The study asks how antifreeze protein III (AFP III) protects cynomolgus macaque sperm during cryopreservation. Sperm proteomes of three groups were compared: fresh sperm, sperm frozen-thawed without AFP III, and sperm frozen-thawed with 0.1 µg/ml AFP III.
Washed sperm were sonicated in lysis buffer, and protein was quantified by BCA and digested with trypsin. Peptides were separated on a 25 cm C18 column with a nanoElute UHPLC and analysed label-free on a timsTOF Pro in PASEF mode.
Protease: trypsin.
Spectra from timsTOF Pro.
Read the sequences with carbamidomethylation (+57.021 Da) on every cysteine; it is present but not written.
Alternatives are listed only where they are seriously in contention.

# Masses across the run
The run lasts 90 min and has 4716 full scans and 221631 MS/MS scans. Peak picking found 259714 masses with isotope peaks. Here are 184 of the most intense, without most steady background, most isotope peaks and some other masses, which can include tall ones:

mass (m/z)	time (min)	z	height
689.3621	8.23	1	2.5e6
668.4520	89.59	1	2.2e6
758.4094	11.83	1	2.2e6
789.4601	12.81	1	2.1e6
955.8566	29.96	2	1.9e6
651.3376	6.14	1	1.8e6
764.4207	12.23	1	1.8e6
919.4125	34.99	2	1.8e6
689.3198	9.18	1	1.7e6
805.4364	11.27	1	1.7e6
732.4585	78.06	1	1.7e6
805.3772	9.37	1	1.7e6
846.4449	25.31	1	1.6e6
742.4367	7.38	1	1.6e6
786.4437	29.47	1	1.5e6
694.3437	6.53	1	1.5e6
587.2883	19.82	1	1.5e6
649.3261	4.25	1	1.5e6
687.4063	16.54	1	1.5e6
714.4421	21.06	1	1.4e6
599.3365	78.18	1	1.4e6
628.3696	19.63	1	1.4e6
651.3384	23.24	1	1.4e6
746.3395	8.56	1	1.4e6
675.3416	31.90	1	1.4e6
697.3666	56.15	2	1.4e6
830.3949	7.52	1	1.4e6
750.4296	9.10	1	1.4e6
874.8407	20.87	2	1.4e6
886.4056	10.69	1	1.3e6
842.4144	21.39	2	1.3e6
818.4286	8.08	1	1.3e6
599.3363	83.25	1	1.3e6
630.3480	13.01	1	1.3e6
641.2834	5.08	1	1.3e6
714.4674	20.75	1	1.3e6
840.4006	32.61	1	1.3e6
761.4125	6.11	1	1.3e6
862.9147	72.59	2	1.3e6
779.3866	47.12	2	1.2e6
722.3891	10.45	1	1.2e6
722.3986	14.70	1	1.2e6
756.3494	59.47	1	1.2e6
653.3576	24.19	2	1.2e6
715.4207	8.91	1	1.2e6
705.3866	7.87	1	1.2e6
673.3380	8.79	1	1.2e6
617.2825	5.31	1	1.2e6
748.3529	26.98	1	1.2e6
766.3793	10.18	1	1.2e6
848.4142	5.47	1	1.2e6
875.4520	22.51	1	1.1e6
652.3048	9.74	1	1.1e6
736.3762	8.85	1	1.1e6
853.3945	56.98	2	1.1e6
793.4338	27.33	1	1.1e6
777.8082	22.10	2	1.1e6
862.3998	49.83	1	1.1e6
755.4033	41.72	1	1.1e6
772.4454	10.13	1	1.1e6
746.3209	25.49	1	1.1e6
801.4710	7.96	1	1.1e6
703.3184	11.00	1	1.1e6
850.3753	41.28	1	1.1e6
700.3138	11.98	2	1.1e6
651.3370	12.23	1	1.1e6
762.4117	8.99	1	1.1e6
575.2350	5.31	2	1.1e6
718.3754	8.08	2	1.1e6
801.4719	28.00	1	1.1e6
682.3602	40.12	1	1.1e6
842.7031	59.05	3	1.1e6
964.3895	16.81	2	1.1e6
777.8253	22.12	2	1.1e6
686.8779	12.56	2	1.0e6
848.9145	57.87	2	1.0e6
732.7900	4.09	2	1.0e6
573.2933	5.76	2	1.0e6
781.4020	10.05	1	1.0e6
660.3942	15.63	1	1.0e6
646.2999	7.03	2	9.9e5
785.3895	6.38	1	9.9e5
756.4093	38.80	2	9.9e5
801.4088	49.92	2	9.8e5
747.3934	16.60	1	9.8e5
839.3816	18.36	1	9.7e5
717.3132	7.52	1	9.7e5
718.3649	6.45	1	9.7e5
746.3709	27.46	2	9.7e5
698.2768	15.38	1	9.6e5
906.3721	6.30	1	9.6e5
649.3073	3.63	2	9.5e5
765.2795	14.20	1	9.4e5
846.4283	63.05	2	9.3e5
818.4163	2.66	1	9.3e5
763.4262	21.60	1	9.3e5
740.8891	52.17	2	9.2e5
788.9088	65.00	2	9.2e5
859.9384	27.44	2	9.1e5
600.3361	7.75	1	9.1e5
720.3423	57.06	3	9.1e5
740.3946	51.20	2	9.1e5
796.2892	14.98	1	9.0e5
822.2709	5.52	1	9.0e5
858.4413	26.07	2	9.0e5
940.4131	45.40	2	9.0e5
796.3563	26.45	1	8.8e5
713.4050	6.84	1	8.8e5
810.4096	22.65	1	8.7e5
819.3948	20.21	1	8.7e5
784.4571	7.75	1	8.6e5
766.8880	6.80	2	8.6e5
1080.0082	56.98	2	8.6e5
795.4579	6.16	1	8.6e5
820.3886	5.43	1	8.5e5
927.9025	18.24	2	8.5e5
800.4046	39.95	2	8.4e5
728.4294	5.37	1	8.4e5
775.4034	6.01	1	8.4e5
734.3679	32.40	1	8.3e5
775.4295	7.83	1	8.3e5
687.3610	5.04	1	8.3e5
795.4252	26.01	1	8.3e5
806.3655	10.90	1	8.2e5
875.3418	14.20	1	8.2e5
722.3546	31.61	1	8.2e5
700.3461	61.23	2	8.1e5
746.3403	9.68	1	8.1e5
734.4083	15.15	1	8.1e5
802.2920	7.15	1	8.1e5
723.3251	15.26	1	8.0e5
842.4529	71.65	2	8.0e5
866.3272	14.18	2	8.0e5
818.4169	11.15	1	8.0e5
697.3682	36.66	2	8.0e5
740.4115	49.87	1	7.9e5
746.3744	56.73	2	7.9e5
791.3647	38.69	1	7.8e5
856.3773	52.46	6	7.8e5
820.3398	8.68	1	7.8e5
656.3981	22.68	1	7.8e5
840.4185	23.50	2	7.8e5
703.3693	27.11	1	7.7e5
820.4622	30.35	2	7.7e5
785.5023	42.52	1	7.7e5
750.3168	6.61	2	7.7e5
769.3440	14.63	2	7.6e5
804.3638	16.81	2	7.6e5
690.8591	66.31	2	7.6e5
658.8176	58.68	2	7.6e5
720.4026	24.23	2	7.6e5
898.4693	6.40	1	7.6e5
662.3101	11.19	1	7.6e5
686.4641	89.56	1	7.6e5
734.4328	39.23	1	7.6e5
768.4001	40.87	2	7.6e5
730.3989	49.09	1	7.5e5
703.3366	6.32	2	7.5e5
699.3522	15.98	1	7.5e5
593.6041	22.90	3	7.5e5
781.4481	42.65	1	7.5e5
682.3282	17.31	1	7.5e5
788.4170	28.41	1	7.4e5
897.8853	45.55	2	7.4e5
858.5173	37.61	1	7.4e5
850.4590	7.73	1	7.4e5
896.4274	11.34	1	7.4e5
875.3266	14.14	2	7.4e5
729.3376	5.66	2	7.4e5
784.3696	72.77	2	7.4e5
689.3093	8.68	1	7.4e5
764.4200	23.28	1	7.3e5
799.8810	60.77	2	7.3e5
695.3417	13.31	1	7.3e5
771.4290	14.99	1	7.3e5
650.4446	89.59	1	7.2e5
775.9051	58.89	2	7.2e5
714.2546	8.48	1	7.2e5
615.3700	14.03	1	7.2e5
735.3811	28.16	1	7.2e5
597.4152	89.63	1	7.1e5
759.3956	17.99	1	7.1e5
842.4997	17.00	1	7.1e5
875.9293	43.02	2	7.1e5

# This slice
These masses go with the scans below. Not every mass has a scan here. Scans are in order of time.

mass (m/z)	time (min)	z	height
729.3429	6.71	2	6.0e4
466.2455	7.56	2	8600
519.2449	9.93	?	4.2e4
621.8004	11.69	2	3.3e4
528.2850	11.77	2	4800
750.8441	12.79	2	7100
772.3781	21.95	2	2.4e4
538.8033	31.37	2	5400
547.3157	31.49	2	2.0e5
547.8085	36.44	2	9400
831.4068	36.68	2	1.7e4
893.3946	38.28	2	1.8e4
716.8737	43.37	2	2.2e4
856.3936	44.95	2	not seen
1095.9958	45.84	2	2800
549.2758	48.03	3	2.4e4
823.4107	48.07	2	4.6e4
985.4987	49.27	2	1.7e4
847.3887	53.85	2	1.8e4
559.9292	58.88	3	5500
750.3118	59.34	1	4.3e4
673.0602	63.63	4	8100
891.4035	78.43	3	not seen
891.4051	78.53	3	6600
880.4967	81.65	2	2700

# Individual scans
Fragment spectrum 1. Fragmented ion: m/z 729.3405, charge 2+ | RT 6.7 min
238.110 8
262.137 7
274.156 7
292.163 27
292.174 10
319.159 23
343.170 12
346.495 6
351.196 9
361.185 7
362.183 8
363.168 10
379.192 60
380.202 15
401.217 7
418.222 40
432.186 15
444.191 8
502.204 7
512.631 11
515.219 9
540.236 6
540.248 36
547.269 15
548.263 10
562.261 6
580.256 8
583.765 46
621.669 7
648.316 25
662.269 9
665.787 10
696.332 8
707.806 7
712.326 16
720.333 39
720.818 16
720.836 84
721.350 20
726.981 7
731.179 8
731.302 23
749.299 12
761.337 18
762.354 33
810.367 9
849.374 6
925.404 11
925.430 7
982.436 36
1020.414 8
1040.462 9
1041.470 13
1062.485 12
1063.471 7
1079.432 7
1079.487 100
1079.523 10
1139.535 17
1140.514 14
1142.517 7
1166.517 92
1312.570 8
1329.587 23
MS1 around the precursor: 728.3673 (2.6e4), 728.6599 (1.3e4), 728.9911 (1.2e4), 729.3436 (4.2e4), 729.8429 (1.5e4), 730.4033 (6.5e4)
Peak assignments:
* 262.137 = y2+
* 319.159 = y3+
* 418.222 = y4+
* 547.269 = y5+
* 648.316 = y6+
* 762.354 = y7+
* 925.430 = y8+
* 982.436 = y9+
* 1079.487 = y10+
* 540.248 = y10++
* 1166.517 = y11+
* 583.765 = y11++
* 1329.587 = y12+
* 292.163 = b2+
* 379.192 = b3+
* 696.332 = b6+
* 810.367 = b7+
* 1040.462 = b9+
* 1139.535 = b10+
* 1062.485 = y10-NH3+
* 1312.570 = y12-NH3+
* 274.156 = b2-H2O+
* 361.185 = b3-H2O+
* 351.196 = a3+
* 720.333 = precursor-H2O++
* 720.836 = precursor-NH3++
* 432.186 = internal PGYN
* 662.269 = internal PGYNTE
Putative peptide: KYSPGYNTEVGDK, probability 0.99

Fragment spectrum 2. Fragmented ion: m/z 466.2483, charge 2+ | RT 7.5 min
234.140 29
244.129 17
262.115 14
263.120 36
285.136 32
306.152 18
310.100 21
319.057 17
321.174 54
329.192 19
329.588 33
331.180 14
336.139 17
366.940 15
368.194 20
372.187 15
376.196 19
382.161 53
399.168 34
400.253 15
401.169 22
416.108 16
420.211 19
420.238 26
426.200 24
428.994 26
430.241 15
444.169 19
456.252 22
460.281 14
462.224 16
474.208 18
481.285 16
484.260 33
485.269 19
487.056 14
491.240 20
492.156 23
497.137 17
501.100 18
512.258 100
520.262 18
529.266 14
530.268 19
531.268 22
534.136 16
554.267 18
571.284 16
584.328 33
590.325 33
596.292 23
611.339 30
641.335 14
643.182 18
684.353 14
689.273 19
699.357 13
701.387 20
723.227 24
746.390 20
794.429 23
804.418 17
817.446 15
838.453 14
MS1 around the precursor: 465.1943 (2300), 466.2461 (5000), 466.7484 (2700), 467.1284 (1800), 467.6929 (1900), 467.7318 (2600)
Peak assignments:
* 234.140 = y2+
* 321.174 = y3+
* 420.238 = y4+
* 794.429 = y7+
* 285.136 = b2+
* 399.168 = b3+
* 512.258 = b4+
* 611.339 = b5+
* 484.260 = a4+
Putative peptide: HFNLVSSK, probability 0.95

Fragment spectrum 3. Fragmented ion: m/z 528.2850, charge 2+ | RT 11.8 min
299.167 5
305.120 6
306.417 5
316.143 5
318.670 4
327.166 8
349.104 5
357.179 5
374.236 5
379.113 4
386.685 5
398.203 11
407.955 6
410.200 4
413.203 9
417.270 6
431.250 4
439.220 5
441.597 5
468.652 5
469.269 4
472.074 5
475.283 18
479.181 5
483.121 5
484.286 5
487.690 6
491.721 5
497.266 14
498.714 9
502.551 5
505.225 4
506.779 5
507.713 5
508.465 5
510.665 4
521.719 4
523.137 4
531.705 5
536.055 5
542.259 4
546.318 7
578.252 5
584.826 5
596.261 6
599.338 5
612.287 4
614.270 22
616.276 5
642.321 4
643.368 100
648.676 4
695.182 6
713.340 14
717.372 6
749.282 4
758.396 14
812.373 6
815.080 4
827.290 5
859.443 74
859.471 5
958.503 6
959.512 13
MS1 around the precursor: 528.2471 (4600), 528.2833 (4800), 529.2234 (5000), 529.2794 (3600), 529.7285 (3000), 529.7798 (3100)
Peak assignments:
* 374.236 = y4+
* 475.283 = y5+
* 546.318 = y6+
* 643.368 = y7+
* 758.396 = y8+
* 859.443 = y9+
* 958.503 = y10+
* 413.203 = b4+
* 497.266 = internal PATGAV
Putative peptide: PVTDPATGAVK, probability 0.99

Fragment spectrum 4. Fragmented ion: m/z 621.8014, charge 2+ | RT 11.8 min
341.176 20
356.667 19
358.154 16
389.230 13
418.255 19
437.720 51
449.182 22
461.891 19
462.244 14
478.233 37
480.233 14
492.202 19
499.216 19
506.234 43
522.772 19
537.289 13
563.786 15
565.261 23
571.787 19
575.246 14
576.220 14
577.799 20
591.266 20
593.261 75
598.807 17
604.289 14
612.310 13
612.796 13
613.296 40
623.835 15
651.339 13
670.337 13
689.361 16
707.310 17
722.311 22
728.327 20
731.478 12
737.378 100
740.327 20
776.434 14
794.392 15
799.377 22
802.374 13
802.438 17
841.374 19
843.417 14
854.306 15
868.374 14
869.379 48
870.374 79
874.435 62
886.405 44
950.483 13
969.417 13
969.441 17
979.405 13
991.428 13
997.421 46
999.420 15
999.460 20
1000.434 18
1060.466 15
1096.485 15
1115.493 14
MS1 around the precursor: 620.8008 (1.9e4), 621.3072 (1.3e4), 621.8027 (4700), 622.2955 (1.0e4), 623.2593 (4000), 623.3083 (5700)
Peak assignments:
* 737.378 = y6+
* 874.435 = y7+
* 437.720 = y7++
* 522.772 = y9++
* 506.234 = b5+
* 593.261 = b6+
* 740.327 = b7+
* 869.379 = b8+
* 997.421 = b9+
* 499.216 = b9++
* 1096.485 = b10+
* 575.246 = b6-H2O+
* 722.311 = b7-H2O+
* 979.405 = b9-H2O+
* 478.233 = a5+
* 841.374 = a8+
* 612.796 = precursor-H2O++
* 613.296 = precursor-NH3++
* 492.202 = internal SFEQ
Putative peptide: [-18.0106]-ESGLHSFEQVK, probability 0.65; or another sequence or form, probability 0.35

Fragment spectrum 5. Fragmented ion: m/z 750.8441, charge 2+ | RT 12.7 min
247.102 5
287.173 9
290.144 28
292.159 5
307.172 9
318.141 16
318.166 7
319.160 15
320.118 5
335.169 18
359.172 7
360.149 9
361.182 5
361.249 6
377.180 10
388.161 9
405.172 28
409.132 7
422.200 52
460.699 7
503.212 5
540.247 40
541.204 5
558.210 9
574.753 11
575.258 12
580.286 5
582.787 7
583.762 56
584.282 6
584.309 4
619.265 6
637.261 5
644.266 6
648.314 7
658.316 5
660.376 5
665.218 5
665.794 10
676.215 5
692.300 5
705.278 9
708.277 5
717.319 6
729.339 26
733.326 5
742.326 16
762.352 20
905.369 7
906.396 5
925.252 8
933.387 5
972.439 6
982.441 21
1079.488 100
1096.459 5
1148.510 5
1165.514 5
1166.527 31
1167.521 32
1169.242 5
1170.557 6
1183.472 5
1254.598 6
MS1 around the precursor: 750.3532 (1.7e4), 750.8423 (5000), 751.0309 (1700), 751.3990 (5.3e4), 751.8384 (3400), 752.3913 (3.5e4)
Against scan 1, this peptide measures about 43.01 Da heavier. Recurring here: that scan's y3+, y6+, y7+, y9+, y10+, y10++, y11+ and y11++. Shifted by that mass: scan 1's b2+ to 335.169, b3+ to 422.200.
Peak assignments:
* 319.160 = y3+
* 648.314 = y6+
* 762.352 = y7+
* 982.441 = y9+
* 1079.488 = y10+
* 540.247 = y10++
* 1166.527 = y11+
* 583.762 = y11++
* 335.169 = b2+
* 422.200 = b3+
* 1148.510 = y11-H2O+
* 574.753 = y11-H2O++
* 575.258 = y11-NH3++
* 318.141 = b2-NH3+
* 405.172 = b3-NH3+
* 1165.514 = b10-NH3+
* 307.172 = a2+
* 742.326 = precursor-NH3++
* 1167.521 = y11+ isotope
Putative peptide: K[+43.0058]YSPGYNTEVGDK, probability 0.85; or [+43.0058]-KYSPGYNTEVGDK, probability 0.05

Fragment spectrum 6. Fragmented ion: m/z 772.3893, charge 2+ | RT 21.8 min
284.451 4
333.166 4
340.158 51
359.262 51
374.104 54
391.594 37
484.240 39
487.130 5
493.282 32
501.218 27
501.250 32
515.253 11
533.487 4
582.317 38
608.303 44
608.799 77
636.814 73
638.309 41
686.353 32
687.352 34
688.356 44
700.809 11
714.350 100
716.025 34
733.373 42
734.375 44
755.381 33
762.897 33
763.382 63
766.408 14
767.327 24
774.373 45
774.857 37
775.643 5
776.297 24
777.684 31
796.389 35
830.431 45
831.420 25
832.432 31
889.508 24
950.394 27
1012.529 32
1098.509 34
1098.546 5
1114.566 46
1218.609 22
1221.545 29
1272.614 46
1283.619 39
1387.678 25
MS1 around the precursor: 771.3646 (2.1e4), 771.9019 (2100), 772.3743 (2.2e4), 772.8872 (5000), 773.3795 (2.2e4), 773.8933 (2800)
Peak assignments:
* 733.373 = y6+
* 830.431 = y7+
* 484.240 = y8++
* 1114.566 = y9+
* 608.303 = y10++
* 1272.614 = y11+
* 636.814 = y11++
* 714.350 = b7+
* 515.253 = y4-H2O+
* 686.353 = a7+
* 763.382 = precursor-H2O++
Putative peptide: GTLGTFHPSIQTER, probability 0.90

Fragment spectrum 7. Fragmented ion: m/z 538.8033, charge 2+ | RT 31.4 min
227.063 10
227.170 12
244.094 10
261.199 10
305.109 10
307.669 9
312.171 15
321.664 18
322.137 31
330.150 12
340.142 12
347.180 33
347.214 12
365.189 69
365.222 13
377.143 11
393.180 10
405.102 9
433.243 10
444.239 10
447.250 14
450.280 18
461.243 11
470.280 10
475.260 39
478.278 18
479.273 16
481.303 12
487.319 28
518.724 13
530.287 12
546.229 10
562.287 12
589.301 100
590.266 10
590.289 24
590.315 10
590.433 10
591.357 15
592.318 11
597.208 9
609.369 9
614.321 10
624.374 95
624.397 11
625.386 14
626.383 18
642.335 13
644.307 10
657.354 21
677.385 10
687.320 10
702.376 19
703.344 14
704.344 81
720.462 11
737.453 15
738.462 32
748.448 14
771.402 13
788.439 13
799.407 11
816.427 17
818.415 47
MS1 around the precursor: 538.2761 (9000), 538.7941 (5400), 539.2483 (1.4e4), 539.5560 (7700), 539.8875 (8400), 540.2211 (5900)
Peak assignments:
* 487.319 = y4+
* 624.374 = y5+
* 737.453 = y6+
* 481.303 = y8++
* 227.063 = b2+
* 340.142 = b3+
* 590.289 = b5+
* 704.344 = b6+
* 322.137 = b3-H2O+
* 687.320 = b6-NH3+
* 799.407 = b7-H2O+
* 530.287 = precursor-NH3++
* 365.189 = internal IHN
* 475.260 = internal Q[-17.0265]LIH
Putative peptide: DQ[-17.0265]LIHNLLK, probability 0.60; or another sequence or form, probability 0.40

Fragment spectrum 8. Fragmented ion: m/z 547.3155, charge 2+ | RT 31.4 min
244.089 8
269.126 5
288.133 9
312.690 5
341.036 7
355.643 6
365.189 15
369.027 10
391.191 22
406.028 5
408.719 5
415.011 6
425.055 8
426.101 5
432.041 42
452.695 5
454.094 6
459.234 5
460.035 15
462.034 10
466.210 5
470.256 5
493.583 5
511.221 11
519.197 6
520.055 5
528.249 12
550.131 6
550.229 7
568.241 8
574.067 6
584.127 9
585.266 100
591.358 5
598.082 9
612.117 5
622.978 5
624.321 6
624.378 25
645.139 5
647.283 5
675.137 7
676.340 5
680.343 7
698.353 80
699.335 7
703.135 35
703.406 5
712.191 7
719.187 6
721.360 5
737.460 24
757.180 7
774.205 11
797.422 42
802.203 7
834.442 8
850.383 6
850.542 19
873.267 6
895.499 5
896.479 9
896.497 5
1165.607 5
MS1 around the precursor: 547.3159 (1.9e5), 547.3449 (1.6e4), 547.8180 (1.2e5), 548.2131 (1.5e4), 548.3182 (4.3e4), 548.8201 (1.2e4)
Peak assignments:
* 624.378 = y5+
* 312.690 = y5++
* 737.460 = y6+
* 850.542 = y7+
* 244.089 = b2+
* 470.256 = b4+
* 721.360 = b6+
* 834.442 = b7+
* 408.719 = b7-H2O++
Putative peptide: DQLIHNLLK, probability 0.90

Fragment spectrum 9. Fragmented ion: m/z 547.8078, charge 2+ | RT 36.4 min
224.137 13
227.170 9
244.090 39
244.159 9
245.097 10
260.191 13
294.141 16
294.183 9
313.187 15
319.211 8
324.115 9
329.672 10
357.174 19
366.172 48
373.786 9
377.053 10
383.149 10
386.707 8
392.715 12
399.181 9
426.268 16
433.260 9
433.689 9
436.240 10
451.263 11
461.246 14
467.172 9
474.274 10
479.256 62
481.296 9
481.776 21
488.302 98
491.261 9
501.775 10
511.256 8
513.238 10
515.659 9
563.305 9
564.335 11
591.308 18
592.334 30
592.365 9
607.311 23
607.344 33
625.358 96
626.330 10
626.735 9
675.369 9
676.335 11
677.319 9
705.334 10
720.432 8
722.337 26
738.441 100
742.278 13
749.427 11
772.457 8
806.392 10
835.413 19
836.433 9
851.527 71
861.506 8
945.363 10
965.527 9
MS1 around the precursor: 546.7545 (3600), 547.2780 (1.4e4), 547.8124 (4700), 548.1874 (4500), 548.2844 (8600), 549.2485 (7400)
Against scan 8, this peptide measures about 0.98 Da heavier. Shared peaks include scan 8's b2+. Moved by the same mass, divided by the ion's charge: that scan's b6+ to 722.337, b7+ to 835.413, y5+ to 625.358, y5++ to 313.187, y6+ to 738.441.
Peak assignments:
* 260.191 = y2+
* 488.302 = y4+
* 625.358 = y5+
* 313.187 = y5++
* 738.441 = y6+
* 851.527 = y7+
* 426.268 = y7++
* 244.090 = b2+
* 357.174 = b3+
* 607.311 = b5+
* 722.337 = b6+
* 835.413 = b7+
* 481.776 = y8-NH3++
* 366.172 = internal IHN[+0.9840]
* 479.256 = internal LIHN[+0.9840]
Putative peptide: DQLIHN[+0.9840]LLK, probability 0.99

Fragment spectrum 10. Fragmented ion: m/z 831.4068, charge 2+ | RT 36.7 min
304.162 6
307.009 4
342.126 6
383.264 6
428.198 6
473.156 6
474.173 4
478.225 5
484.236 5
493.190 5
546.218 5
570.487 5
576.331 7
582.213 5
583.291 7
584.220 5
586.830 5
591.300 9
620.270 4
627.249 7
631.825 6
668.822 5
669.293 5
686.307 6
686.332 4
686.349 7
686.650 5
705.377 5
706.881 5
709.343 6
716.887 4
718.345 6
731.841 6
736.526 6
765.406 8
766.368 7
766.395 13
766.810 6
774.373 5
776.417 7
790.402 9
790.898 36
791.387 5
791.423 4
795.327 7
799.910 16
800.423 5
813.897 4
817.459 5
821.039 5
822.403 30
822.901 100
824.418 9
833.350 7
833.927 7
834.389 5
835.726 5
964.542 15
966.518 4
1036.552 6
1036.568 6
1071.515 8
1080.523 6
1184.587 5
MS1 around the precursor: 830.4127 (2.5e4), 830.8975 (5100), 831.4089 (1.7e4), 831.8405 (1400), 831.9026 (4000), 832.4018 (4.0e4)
Peak assignments:
* 304.162 = y2+
* 478.225 = y4+
* 591.300 = y5+
* 964.542 = y8+
* 586.830 = y10++
* 627.249 = b5+
* 1071.515 = b9+
* 709.343 = y12-NH3++
* 822.403 = precursor-H2O++
* 822.901 = precursor-NH3++
Putative peptide: QVM[+15.9949]DHAFLLLSSER, probability 0.90

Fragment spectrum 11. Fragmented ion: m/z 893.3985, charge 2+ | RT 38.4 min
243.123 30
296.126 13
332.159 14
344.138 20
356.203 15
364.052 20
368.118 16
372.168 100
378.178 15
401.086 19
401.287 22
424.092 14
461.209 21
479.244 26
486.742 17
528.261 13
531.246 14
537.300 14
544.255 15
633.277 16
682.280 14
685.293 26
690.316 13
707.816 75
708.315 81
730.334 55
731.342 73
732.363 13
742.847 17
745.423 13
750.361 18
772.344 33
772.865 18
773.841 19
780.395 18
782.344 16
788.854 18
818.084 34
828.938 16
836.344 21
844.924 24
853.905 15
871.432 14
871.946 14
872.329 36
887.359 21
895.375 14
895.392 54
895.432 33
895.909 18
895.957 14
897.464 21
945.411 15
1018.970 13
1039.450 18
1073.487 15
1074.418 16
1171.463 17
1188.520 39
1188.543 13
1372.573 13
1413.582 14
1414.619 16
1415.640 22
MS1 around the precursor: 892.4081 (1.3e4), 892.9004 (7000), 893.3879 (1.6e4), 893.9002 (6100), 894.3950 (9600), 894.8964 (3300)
Peak assignments:
* 633.277 = y5+
* 730.334 = y6+
* 486.742 = y8++
* 1188.543 = y10+
* 1414.619 = y12+
* 707.816 = y12++
* 772.344 = y13++
* 372.168 = b3+
* 685.293 = b6+
* 1413.582 = b12+
* 708.315 = y12++ isotope
Putative peptide: ELEPESELEPEMEPK, probability 0.99

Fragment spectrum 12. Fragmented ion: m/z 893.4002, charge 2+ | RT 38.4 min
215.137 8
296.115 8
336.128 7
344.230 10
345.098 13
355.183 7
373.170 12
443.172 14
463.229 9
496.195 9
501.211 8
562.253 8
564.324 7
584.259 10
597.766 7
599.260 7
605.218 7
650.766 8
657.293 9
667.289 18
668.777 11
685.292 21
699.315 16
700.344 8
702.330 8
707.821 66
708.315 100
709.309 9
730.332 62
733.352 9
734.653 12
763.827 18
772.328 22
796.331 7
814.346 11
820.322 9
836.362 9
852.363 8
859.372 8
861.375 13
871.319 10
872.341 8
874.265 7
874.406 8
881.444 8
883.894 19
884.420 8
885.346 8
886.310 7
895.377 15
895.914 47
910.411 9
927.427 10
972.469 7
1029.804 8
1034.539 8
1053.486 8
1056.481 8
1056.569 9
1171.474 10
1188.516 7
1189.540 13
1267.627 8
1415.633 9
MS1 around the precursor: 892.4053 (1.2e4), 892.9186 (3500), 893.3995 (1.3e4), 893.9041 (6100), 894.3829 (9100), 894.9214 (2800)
Same precursor as scan 11 and at about the same time. Shared peaks include that scan's b6+, y6+ and y12++.
Peak assignments:
* 730.332 = y6+
* 859.372 = y7+
* 972.469 = y8+
* 707.821 = y12++
* 685.292 = b6+
* 814.346 = b7+
* 927.427 = b8+
* 1056.481 = b9+
* 699.315 = y12-NH3++
* 763.827 = y13-NH3++
* 667.289 = b6-H2O+
* 796.331 = b7-H2O+
* 215.137 = a2+
* 884.420 = precursor-H2O++
* 443.172 = internal EPES
Putative peptide: ELEPESELEPEMEPK, probability 0.90

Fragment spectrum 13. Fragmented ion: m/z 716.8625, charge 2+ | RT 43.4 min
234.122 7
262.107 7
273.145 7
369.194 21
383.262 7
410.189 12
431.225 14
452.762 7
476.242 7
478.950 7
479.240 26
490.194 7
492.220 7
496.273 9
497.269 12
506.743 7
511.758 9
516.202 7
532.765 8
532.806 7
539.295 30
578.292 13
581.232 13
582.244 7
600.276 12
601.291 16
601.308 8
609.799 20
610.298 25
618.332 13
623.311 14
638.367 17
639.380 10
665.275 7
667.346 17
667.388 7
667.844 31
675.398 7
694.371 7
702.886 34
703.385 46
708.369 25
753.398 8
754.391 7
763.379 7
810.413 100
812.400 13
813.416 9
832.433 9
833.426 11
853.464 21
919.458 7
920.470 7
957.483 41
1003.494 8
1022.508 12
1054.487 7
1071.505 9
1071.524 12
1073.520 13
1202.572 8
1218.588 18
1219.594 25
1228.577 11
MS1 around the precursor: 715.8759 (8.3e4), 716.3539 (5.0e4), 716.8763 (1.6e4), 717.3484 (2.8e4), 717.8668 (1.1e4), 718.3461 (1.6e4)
Peak assignments:
* 369.194 = y3+
* 539.295 = y5+
* 638.367 = y6+
* 753.398 = y7+
* 810.413 = y8+
* 957.483 = y9+
* 479.240 = y9++
* 1071.524 = y10+
* 1218.588 = y11+
* 609.799 = y11++
* 476.242 = b4+
* 623.311 = b5+
* 1054.487 = y10-NH3+
* 601.291 = y11-NH3++
* 610.298 = y11++ isotope
* 1219.594 = y11+ isotope
Putative peptide: TIFNFGDVAVGHR, probability 0.99

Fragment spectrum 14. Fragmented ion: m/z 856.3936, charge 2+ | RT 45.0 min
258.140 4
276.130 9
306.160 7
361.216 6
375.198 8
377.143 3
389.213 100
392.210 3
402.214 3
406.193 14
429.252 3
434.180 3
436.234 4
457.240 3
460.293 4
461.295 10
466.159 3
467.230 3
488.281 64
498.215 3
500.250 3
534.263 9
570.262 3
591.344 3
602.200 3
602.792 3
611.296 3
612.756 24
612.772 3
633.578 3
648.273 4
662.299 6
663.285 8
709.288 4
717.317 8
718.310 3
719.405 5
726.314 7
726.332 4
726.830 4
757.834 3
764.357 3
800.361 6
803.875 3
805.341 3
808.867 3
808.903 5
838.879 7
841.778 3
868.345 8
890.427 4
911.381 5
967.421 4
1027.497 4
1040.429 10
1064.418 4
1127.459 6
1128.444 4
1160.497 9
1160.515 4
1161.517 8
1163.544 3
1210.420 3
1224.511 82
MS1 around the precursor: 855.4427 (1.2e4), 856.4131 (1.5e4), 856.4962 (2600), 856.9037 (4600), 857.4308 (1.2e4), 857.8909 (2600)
Peak assignments:
* 306.160 = y2+
* 534.263 = y4+
* 764.357 = y6+
* 911.381 = y7+
* 1040.429 = y8+
* 1127.459 = y9+
* 1224.511 = y10+
* 612.772 = y10++
* 662.299 = y11++
* 726.332 = y12++
* 389.213 = b3+
* 488.281 = b4+
* 402.214 = y3-NH3+
* 717.317 = y12-H2O++
* 1160.515 = b10-H2O+
* 1161.517 = b10-NH3+
* 361.216 = a3+
* 276.130 = internal FQ
* 375.198 = internal FQV
* 726.830 = y12++ isotope
Putative peptide: IFQVPSEM[+15.9949]TEDIMR, probability 0.99

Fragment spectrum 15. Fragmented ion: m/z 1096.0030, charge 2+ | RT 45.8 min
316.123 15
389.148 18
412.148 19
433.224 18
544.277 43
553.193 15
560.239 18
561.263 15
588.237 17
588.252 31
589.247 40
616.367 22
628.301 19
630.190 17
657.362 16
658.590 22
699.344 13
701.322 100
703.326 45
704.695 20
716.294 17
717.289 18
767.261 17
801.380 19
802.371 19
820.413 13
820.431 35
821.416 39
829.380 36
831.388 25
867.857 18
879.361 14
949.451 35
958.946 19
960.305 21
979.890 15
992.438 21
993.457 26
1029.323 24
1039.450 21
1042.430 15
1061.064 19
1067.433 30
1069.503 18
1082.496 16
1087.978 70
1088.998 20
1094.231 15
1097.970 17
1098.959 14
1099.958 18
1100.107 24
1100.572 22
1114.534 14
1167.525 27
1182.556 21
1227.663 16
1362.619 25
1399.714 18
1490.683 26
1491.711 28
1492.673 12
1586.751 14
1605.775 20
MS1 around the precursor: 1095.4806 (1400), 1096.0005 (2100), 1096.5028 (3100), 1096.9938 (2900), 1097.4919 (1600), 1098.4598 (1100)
Peak assignments:
* 544.277 = y5+
* 657.362 = y6+
* 820.431 = y7+
* 949.451 = y8+
* 1362.619 = y11+
* 1490.683 = y12+
* 802.371 = y13++
* 1039.450 = y17++
* 389.148 = b3+
* 588.237 = b5+
* 701.322 = b6+
* 829.380 = b7+
* 992.438 = b8+
* 1182.556 = y10-NH3+
* 1586.751 = y13-NH3+
* 801.380 = a7+
Putative peptide: ICDAQIQYSYEYLGNTPR, probability 0.99

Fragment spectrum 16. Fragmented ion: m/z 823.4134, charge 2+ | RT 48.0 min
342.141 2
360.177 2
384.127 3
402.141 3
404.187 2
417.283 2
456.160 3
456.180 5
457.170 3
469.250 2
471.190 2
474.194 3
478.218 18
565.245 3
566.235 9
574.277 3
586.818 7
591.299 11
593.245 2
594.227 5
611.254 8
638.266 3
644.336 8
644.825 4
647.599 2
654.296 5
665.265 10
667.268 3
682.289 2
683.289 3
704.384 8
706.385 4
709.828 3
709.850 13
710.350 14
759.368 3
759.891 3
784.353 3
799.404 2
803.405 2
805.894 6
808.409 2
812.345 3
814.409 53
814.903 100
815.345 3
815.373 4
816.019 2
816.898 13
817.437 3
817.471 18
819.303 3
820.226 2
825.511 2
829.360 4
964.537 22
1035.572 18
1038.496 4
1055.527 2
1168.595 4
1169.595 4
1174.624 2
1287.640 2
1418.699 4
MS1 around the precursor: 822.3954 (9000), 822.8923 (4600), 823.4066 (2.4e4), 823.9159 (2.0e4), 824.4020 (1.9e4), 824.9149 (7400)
Against scan 10, this peptide measures about 15.99 Da lighter. The peaks in common include that scan's y4+, y5+, y8+ and y10++. Moved by the same mass: that scan's b5+ to 611.254, b9+ to 1055.527.
Peak assignments:
* 478.218 = y4+
* 591.299 = y5+
* 704.384 = y6+
* 817.471 = y7+
* 964.537 = y8+
* 1035.572 = y9+
* 586.818 = y10++
* 1287.640 = y11+
* 644.336 = y11++
* 1418.699 = y12+
* 709.850 = y12++
* 474.194 = b4+
* 611.254 = b5+
* 682.289 = b6+
* 829.360 = b7+
* 1055.527 = b9+
* 1168.595 = b10+
* 574.277 = y5-NH3+
* 342.141 = b3-NH3+
* 456.180 = b4-H2O+
* 457.170 = b4-NH3+
* 593.245 = b5-H2O+
* 594.227 = b5-NH3+
* 665.265 = b6-NH3+
* 812.345 = b7-NH3+
* 1038.496 = b9-NH3+
* 654.296 = a6+
* 814.409 = precursor-H2O++
* 814.903 = precursor-NH3++
* 384.127 = internal MDH
* 469.250 = internal HAFL
* 471.190 = internal DHAF
* 710.350 = y12++ isotope
* 1169.595 = b10+ isotope
Putative peptide: QVMDHAFLLLSSER, probability 0.99

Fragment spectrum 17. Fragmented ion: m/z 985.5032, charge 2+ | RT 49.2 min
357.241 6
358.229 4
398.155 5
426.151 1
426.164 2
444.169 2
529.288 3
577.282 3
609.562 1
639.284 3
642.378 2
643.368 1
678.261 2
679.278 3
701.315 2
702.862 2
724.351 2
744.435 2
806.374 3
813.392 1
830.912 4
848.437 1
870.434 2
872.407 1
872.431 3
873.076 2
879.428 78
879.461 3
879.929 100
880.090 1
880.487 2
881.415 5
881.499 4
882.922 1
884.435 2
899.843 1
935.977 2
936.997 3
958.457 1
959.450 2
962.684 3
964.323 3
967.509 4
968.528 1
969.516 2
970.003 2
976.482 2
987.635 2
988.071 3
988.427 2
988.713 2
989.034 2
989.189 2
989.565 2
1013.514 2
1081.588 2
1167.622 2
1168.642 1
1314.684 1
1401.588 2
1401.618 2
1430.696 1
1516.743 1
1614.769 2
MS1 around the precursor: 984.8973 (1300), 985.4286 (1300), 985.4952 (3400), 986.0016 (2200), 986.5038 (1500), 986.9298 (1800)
Peak assignments:
* 357.241 = y3+
* 529.288 = y5+
* 642.378 = y6+
* 880.487 = y8+
* 967.509 = y9+
* 1167.622 = y11+
* 1314.684 = y12+
* 1516.743 = y14+
* 830.912 = y16++
* 879.428 = y17++
* 935.977 = y18++
* 870.434 = y17-H2O++
* 872.407 = b9-H2O+
* 976.482 = precursor-H2O++
* 444.169 = internal PGSSD
* 879.929 = y17++ isotope
Putative peptide: VIPGSSDFSLSHTLGDPIK, probability 0.99

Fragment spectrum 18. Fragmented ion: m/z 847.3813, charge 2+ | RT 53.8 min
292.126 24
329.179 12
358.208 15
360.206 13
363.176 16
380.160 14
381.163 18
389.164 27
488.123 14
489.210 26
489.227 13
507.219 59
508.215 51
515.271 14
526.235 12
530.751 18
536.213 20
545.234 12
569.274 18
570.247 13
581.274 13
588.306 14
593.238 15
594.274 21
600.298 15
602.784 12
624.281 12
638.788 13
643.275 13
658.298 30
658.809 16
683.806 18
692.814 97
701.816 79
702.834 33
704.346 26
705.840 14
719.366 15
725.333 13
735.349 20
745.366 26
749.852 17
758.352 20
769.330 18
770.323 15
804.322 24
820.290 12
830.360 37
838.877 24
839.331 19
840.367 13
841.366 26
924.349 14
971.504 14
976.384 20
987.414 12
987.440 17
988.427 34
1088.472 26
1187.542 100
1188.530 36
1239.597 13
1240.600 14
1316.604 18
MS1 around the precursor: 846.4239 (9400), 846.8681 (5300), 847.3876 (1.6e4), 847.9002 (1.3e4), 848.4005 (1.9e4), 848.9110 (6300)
Peak assignments:
* 292.126 = y2+
* 507.219 = y4+
* 719.366 = y6+
* 389.164 = b4+
* 804.322 = b7+
* 1088.472 = b10+
* 1187.542 = b11+
* 594.274 = b11++
* 658.298 = b12++
* 701.816 = b13++
* 758.352 = b14++
* 489.210 = y4-H2O+
* 692.814 = b13-H2O++
* 749.852 = b14-NH3++
* 838.877 = precursor-NH3++
* 329.179 = internal QSI
Putative peptide: TDTAMHFGNLVQSIC, probability 0.99

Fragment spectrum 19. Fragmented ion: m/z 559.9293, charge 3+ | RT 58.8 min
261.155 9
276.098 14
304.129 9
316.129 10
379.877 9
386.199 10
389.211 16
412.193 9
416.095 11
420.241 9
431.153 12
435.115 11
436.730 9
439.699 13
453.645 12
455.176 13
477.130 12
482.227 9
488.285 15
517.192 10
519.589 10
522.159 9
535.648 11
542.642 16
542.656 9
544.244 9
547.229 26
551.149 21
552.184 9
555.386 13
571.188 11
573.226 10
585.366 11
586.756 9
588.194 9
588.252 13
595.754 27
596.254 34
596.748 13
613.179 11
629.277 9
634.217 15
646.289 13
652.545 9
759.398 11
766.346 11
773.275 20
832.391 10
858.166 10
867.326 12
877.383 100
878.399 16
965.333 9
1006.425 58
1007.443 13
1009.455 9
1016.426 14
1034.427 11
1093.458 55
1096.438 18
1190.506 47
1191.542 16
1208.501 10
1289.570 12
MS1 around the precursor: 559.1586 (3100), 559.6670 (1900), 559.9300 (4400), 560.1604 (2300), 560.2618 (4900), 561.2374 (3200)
Peak assignments:
* 877.383 = y7+
* 1006.425 = y8+
* 1093.458 = y9+
* 547.229 = y9++
* 1190.506 = y10+
* 595.754 = y10++
* 1289.570 = y11+
* 261.155 = b2+
* 389.211 = b3+
* 488.285 = b4+
* 646.289 = y5-NH3+
* 586.756 = y10-H2O++
* 431.153 = internal SEMT[-18.0106]
* 596.254 = y10++ isotope
Putative peptide: IFQVPSEMT[-18.0106]EDIMR, probability 0.20; or IFQVPSEMTED[-18.0106]IMR, probability 0.10; or IFQVPSEMTE[-18.0106]DIMR, probability 0.10; or another sequence or form, probability 0.60

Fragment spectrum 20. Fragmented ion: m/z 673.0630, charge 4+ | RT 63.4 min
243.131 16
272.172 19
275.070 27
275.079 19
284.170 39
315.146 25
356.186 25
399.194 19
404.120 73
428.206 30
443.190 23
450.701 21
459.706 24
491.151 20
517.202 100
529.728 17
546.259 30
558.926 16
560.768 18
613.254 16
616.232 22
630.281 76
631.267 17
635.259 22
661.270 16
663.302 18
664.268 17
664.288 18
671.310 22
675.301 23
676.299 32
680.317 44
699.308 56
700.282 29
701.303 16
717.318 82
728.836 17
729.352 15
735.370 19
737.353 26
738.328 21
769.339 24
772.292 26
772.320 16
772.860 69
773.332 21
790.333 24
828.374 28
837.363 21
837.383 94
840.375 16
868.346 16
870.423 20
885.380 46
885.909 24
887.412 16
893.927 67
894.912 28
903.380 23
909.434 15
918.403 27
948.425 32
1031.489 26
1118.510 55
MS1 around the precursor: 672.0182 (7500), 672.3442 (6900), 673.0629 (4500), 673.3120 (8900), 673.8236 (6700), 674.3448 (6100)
Peak assignments:
* 284.170 = y2+
* 399.194 = y3+
* 546.259 = y4+
* 675.301 = y5+
* 790.333 = y6+
* 459.706 = y7++
* 1118.510 = y9+
* 680.317 = y11++
* 737.353 = y12++
* 772.860 = y13++
* 837.383 = y14++
* 893.927 = y15++
* 275.079 = b2+
* 404.120 = b3+
* 517.202 = b4+
* 630.281 = b5+
* 717.318 = b6+
* 903.380 = b7+
* 772.320 = y6-H2O+
* 450.701 = y7-H2O++
* 671.310 = y11-H2O++
* 728.836 = y12-NH3++
* 828.374 = y14-H2O++
* 613.254 = b5-NH3+
* 699.308 = b6-H2O+
* 700.282 = b6-NH3+
* 885.380 = b7-H2O+
* 243.131 = internal EL
Putative peptide: CNELLSWLEANQLAEKDEFDHK, probability 0.99

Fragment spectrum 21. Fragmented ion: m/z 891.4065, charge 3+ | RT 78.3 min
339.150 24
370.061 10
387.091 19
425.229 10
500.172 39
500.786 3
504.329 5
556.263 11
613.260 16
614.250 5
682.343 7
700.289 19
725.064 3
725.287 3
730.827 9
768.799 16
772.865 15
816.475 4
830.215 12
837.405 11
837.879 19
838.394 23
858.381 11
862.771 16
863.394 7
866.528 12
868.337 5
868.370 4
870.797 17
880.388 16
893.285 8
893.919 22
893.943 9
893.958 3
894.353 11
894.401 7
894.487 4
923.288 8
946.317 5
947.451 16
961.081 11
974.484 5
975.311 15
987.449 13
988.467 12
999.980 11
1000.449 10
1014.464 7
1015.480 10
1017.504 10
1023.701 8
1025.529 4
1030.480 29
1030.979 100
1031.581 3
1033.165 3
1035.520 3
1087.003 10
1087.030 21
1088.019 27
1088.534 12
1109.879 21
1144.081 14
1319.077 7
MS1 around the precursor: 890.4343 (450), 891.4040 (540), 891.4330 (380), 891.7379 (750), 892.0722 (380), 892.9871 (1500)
Peak assignments:
* 772.865 = y13++
* 837.405 = y14++
* 893.943 = y15++
* 1030.480 = y17++
* 1087.030 = y18++
* 387.091 = b3+
* 500.172 = b4+
* 613.260 = b5+
* 700.289 = b6+
* 370.061 = b3-NH3+
* 868.370 = b7-H2O+
Putative peptide: CN[-17.0265]ELLSWLEANQLAEKDEFDHK, probability 0.40; or another sequence or form, probability 0.60

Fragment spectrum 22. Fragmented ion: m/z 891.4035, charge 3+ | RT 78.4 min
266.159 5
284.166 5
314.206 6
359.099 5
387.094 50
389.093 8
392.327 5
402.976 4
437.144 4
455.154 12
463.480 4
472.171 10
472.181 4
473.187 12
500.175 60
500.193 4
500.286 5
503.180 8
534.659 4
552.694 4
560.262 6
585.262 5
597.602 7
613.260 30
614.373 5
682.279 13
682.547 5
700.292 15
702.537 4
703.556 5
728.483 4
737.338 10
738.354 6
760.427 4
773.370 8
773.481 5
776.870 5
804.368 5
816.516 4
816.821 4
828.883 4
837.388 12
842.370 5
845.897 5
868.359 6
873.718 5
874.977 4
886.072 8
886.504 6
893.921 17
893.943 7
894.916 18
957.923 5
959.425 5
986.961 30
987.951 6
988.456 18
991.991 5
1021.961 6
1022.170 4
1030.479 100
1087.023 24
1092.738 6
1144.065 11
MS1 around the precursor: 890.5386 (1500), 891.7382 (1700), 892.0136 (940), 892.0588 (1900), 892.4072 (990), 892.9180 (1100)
Peak assignments:
* 284.166 = y2+
* 737.338 = y12++
* 837.388 = y14++
* 893.943 = y15++
* 986.961 = y16++
* 1030.479 = y17++
* 1087.023 = y18++
* 387.094 = b3+
* 500.175 = b4+
* 613.260 = b5+
* 700.292 = b6+
* 266.159 = y2-H2O+
* 828.883 = y14-NH3++
* 1021.961 = y17-NH3++
* 682.279 = b6-H2O+
* 868.359 = b7-H2O+
* 359.099 = a3+
* 472.181 = a4+
* 585.262 = a5+
* 314.206 = internal LLS
* 500.286 = internal LLSW
Putative peptide: CN[-17.0265]ELLSWLEANQLAEKDEFDHK, probability 0.40; or another sequence or form, probability 0.60

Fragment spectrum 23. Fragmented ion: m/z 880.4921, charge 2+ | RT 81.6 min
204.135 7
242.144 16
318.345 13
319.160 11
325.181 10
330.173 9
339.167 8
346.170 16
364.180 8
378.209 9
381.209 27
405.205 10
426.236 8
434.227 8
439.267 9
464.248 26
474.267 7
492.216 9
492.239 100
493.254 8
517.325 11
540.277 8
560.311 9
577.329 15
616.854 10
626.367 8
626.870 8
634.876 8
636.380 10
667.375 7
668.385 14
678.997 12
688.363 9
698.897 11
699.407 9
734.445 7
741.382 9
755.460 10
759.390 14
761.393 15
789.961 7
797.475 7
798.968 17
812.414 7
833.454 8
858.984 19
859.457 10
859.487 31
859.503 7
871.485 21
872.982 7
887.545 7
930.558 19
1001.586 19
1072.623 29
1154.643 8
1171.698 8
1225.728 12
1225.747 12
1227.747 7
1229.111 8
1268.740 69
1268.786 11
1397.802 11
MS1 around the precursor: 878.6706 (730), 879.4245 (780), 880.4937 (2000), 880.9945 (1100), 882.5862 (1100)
Peak assignments:
* 204.135 = y2+
* 517.325 = y5+
* 930.558 = y8+
* 1001.586 = y9+
* 1072.623 = y10+
* 1171.698 = y11+
* 1268.740 = y12+
* 634.876 = y12++
* 698.897 = y13++
* 755.460 = y14++
* 798.968 = y15++
* 364.180 = b3+
* 492.239 = b4+
* 688.363 = b6+
* 759.390 = b7+
* 1154.643 = y11-NH3+
* 626.367 = y12-NH3++
* 789.961 = y15-H2O++
* 346.170 = b3-H2O+
* 741.382 = b7-H2O+
* 812.414 = b8-H2O+
* 464.248 = a4+
* 871.485 = precursor-H2O++
* 325.181 = internal QPV
* 626.870 = y12-NH3++ isotope
Putative peptide: YSLQPVAAELK[+43.0058]SLLGK, probability 0.80; or another sequence or form, probability 0.20

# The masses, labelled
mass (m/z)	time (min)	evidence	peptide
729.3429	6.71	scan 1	KYSPGYNTEVGDK
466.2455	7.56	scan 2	HFNLVSSK
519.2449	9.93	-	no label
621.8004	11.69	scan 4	[-18.0106]-ESGLHSFEQVK (uncertain)
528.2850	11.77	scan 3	PVTDPATGAVK
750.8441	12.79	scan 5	K[+43.0058]YSPGYNTEVGDK (site uncertain)
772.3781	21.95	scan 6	GTLGTFHPSIQTER
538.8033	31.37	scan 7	DQ[-17.0265]LIHNLLK (uncertain)
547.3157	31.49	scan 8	DQLIHNLLK
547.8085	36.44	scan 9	DQLIHN[+0.9840]LLK
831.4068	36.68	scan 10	QVM[+15.9949]DHAFLLLSSER
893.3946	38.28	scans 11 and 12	ELEPESELEPEMEPK
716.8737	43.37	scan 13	TIFNFGDVAVGHR
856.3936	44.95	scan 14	IFQVPSEM[+15.9949]TEDIMR
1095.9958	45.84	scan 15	ICDAQIQYSYEYLGNTPR
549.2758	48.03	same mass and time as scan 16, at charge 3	QVMDHAFLLLSSER
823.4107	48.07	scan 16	QVMDHAFLLLSSER
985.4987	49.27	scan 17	VIPGSSDFSLSHTLGDPIK
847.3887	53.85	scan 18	TDTAMHFGNLVQSIC
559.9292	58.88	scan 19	IFQVPSEMT[-18.0106]EDIMR (only a guess)
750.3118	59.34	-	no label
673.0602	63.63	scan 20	CNELLSWLEANQLAEKDEFDHK
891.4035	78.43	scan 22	CN[-17.0265]ELLSWLEANQLAEKDEFDHK (only a guess)
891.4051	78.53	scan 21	CN[-17.0265]ELLSWLEANQLAEKDEFDHK (only a guess)
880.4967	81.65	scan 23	YSLQPVAAELK[+43.0058]SLLGK (uncertain)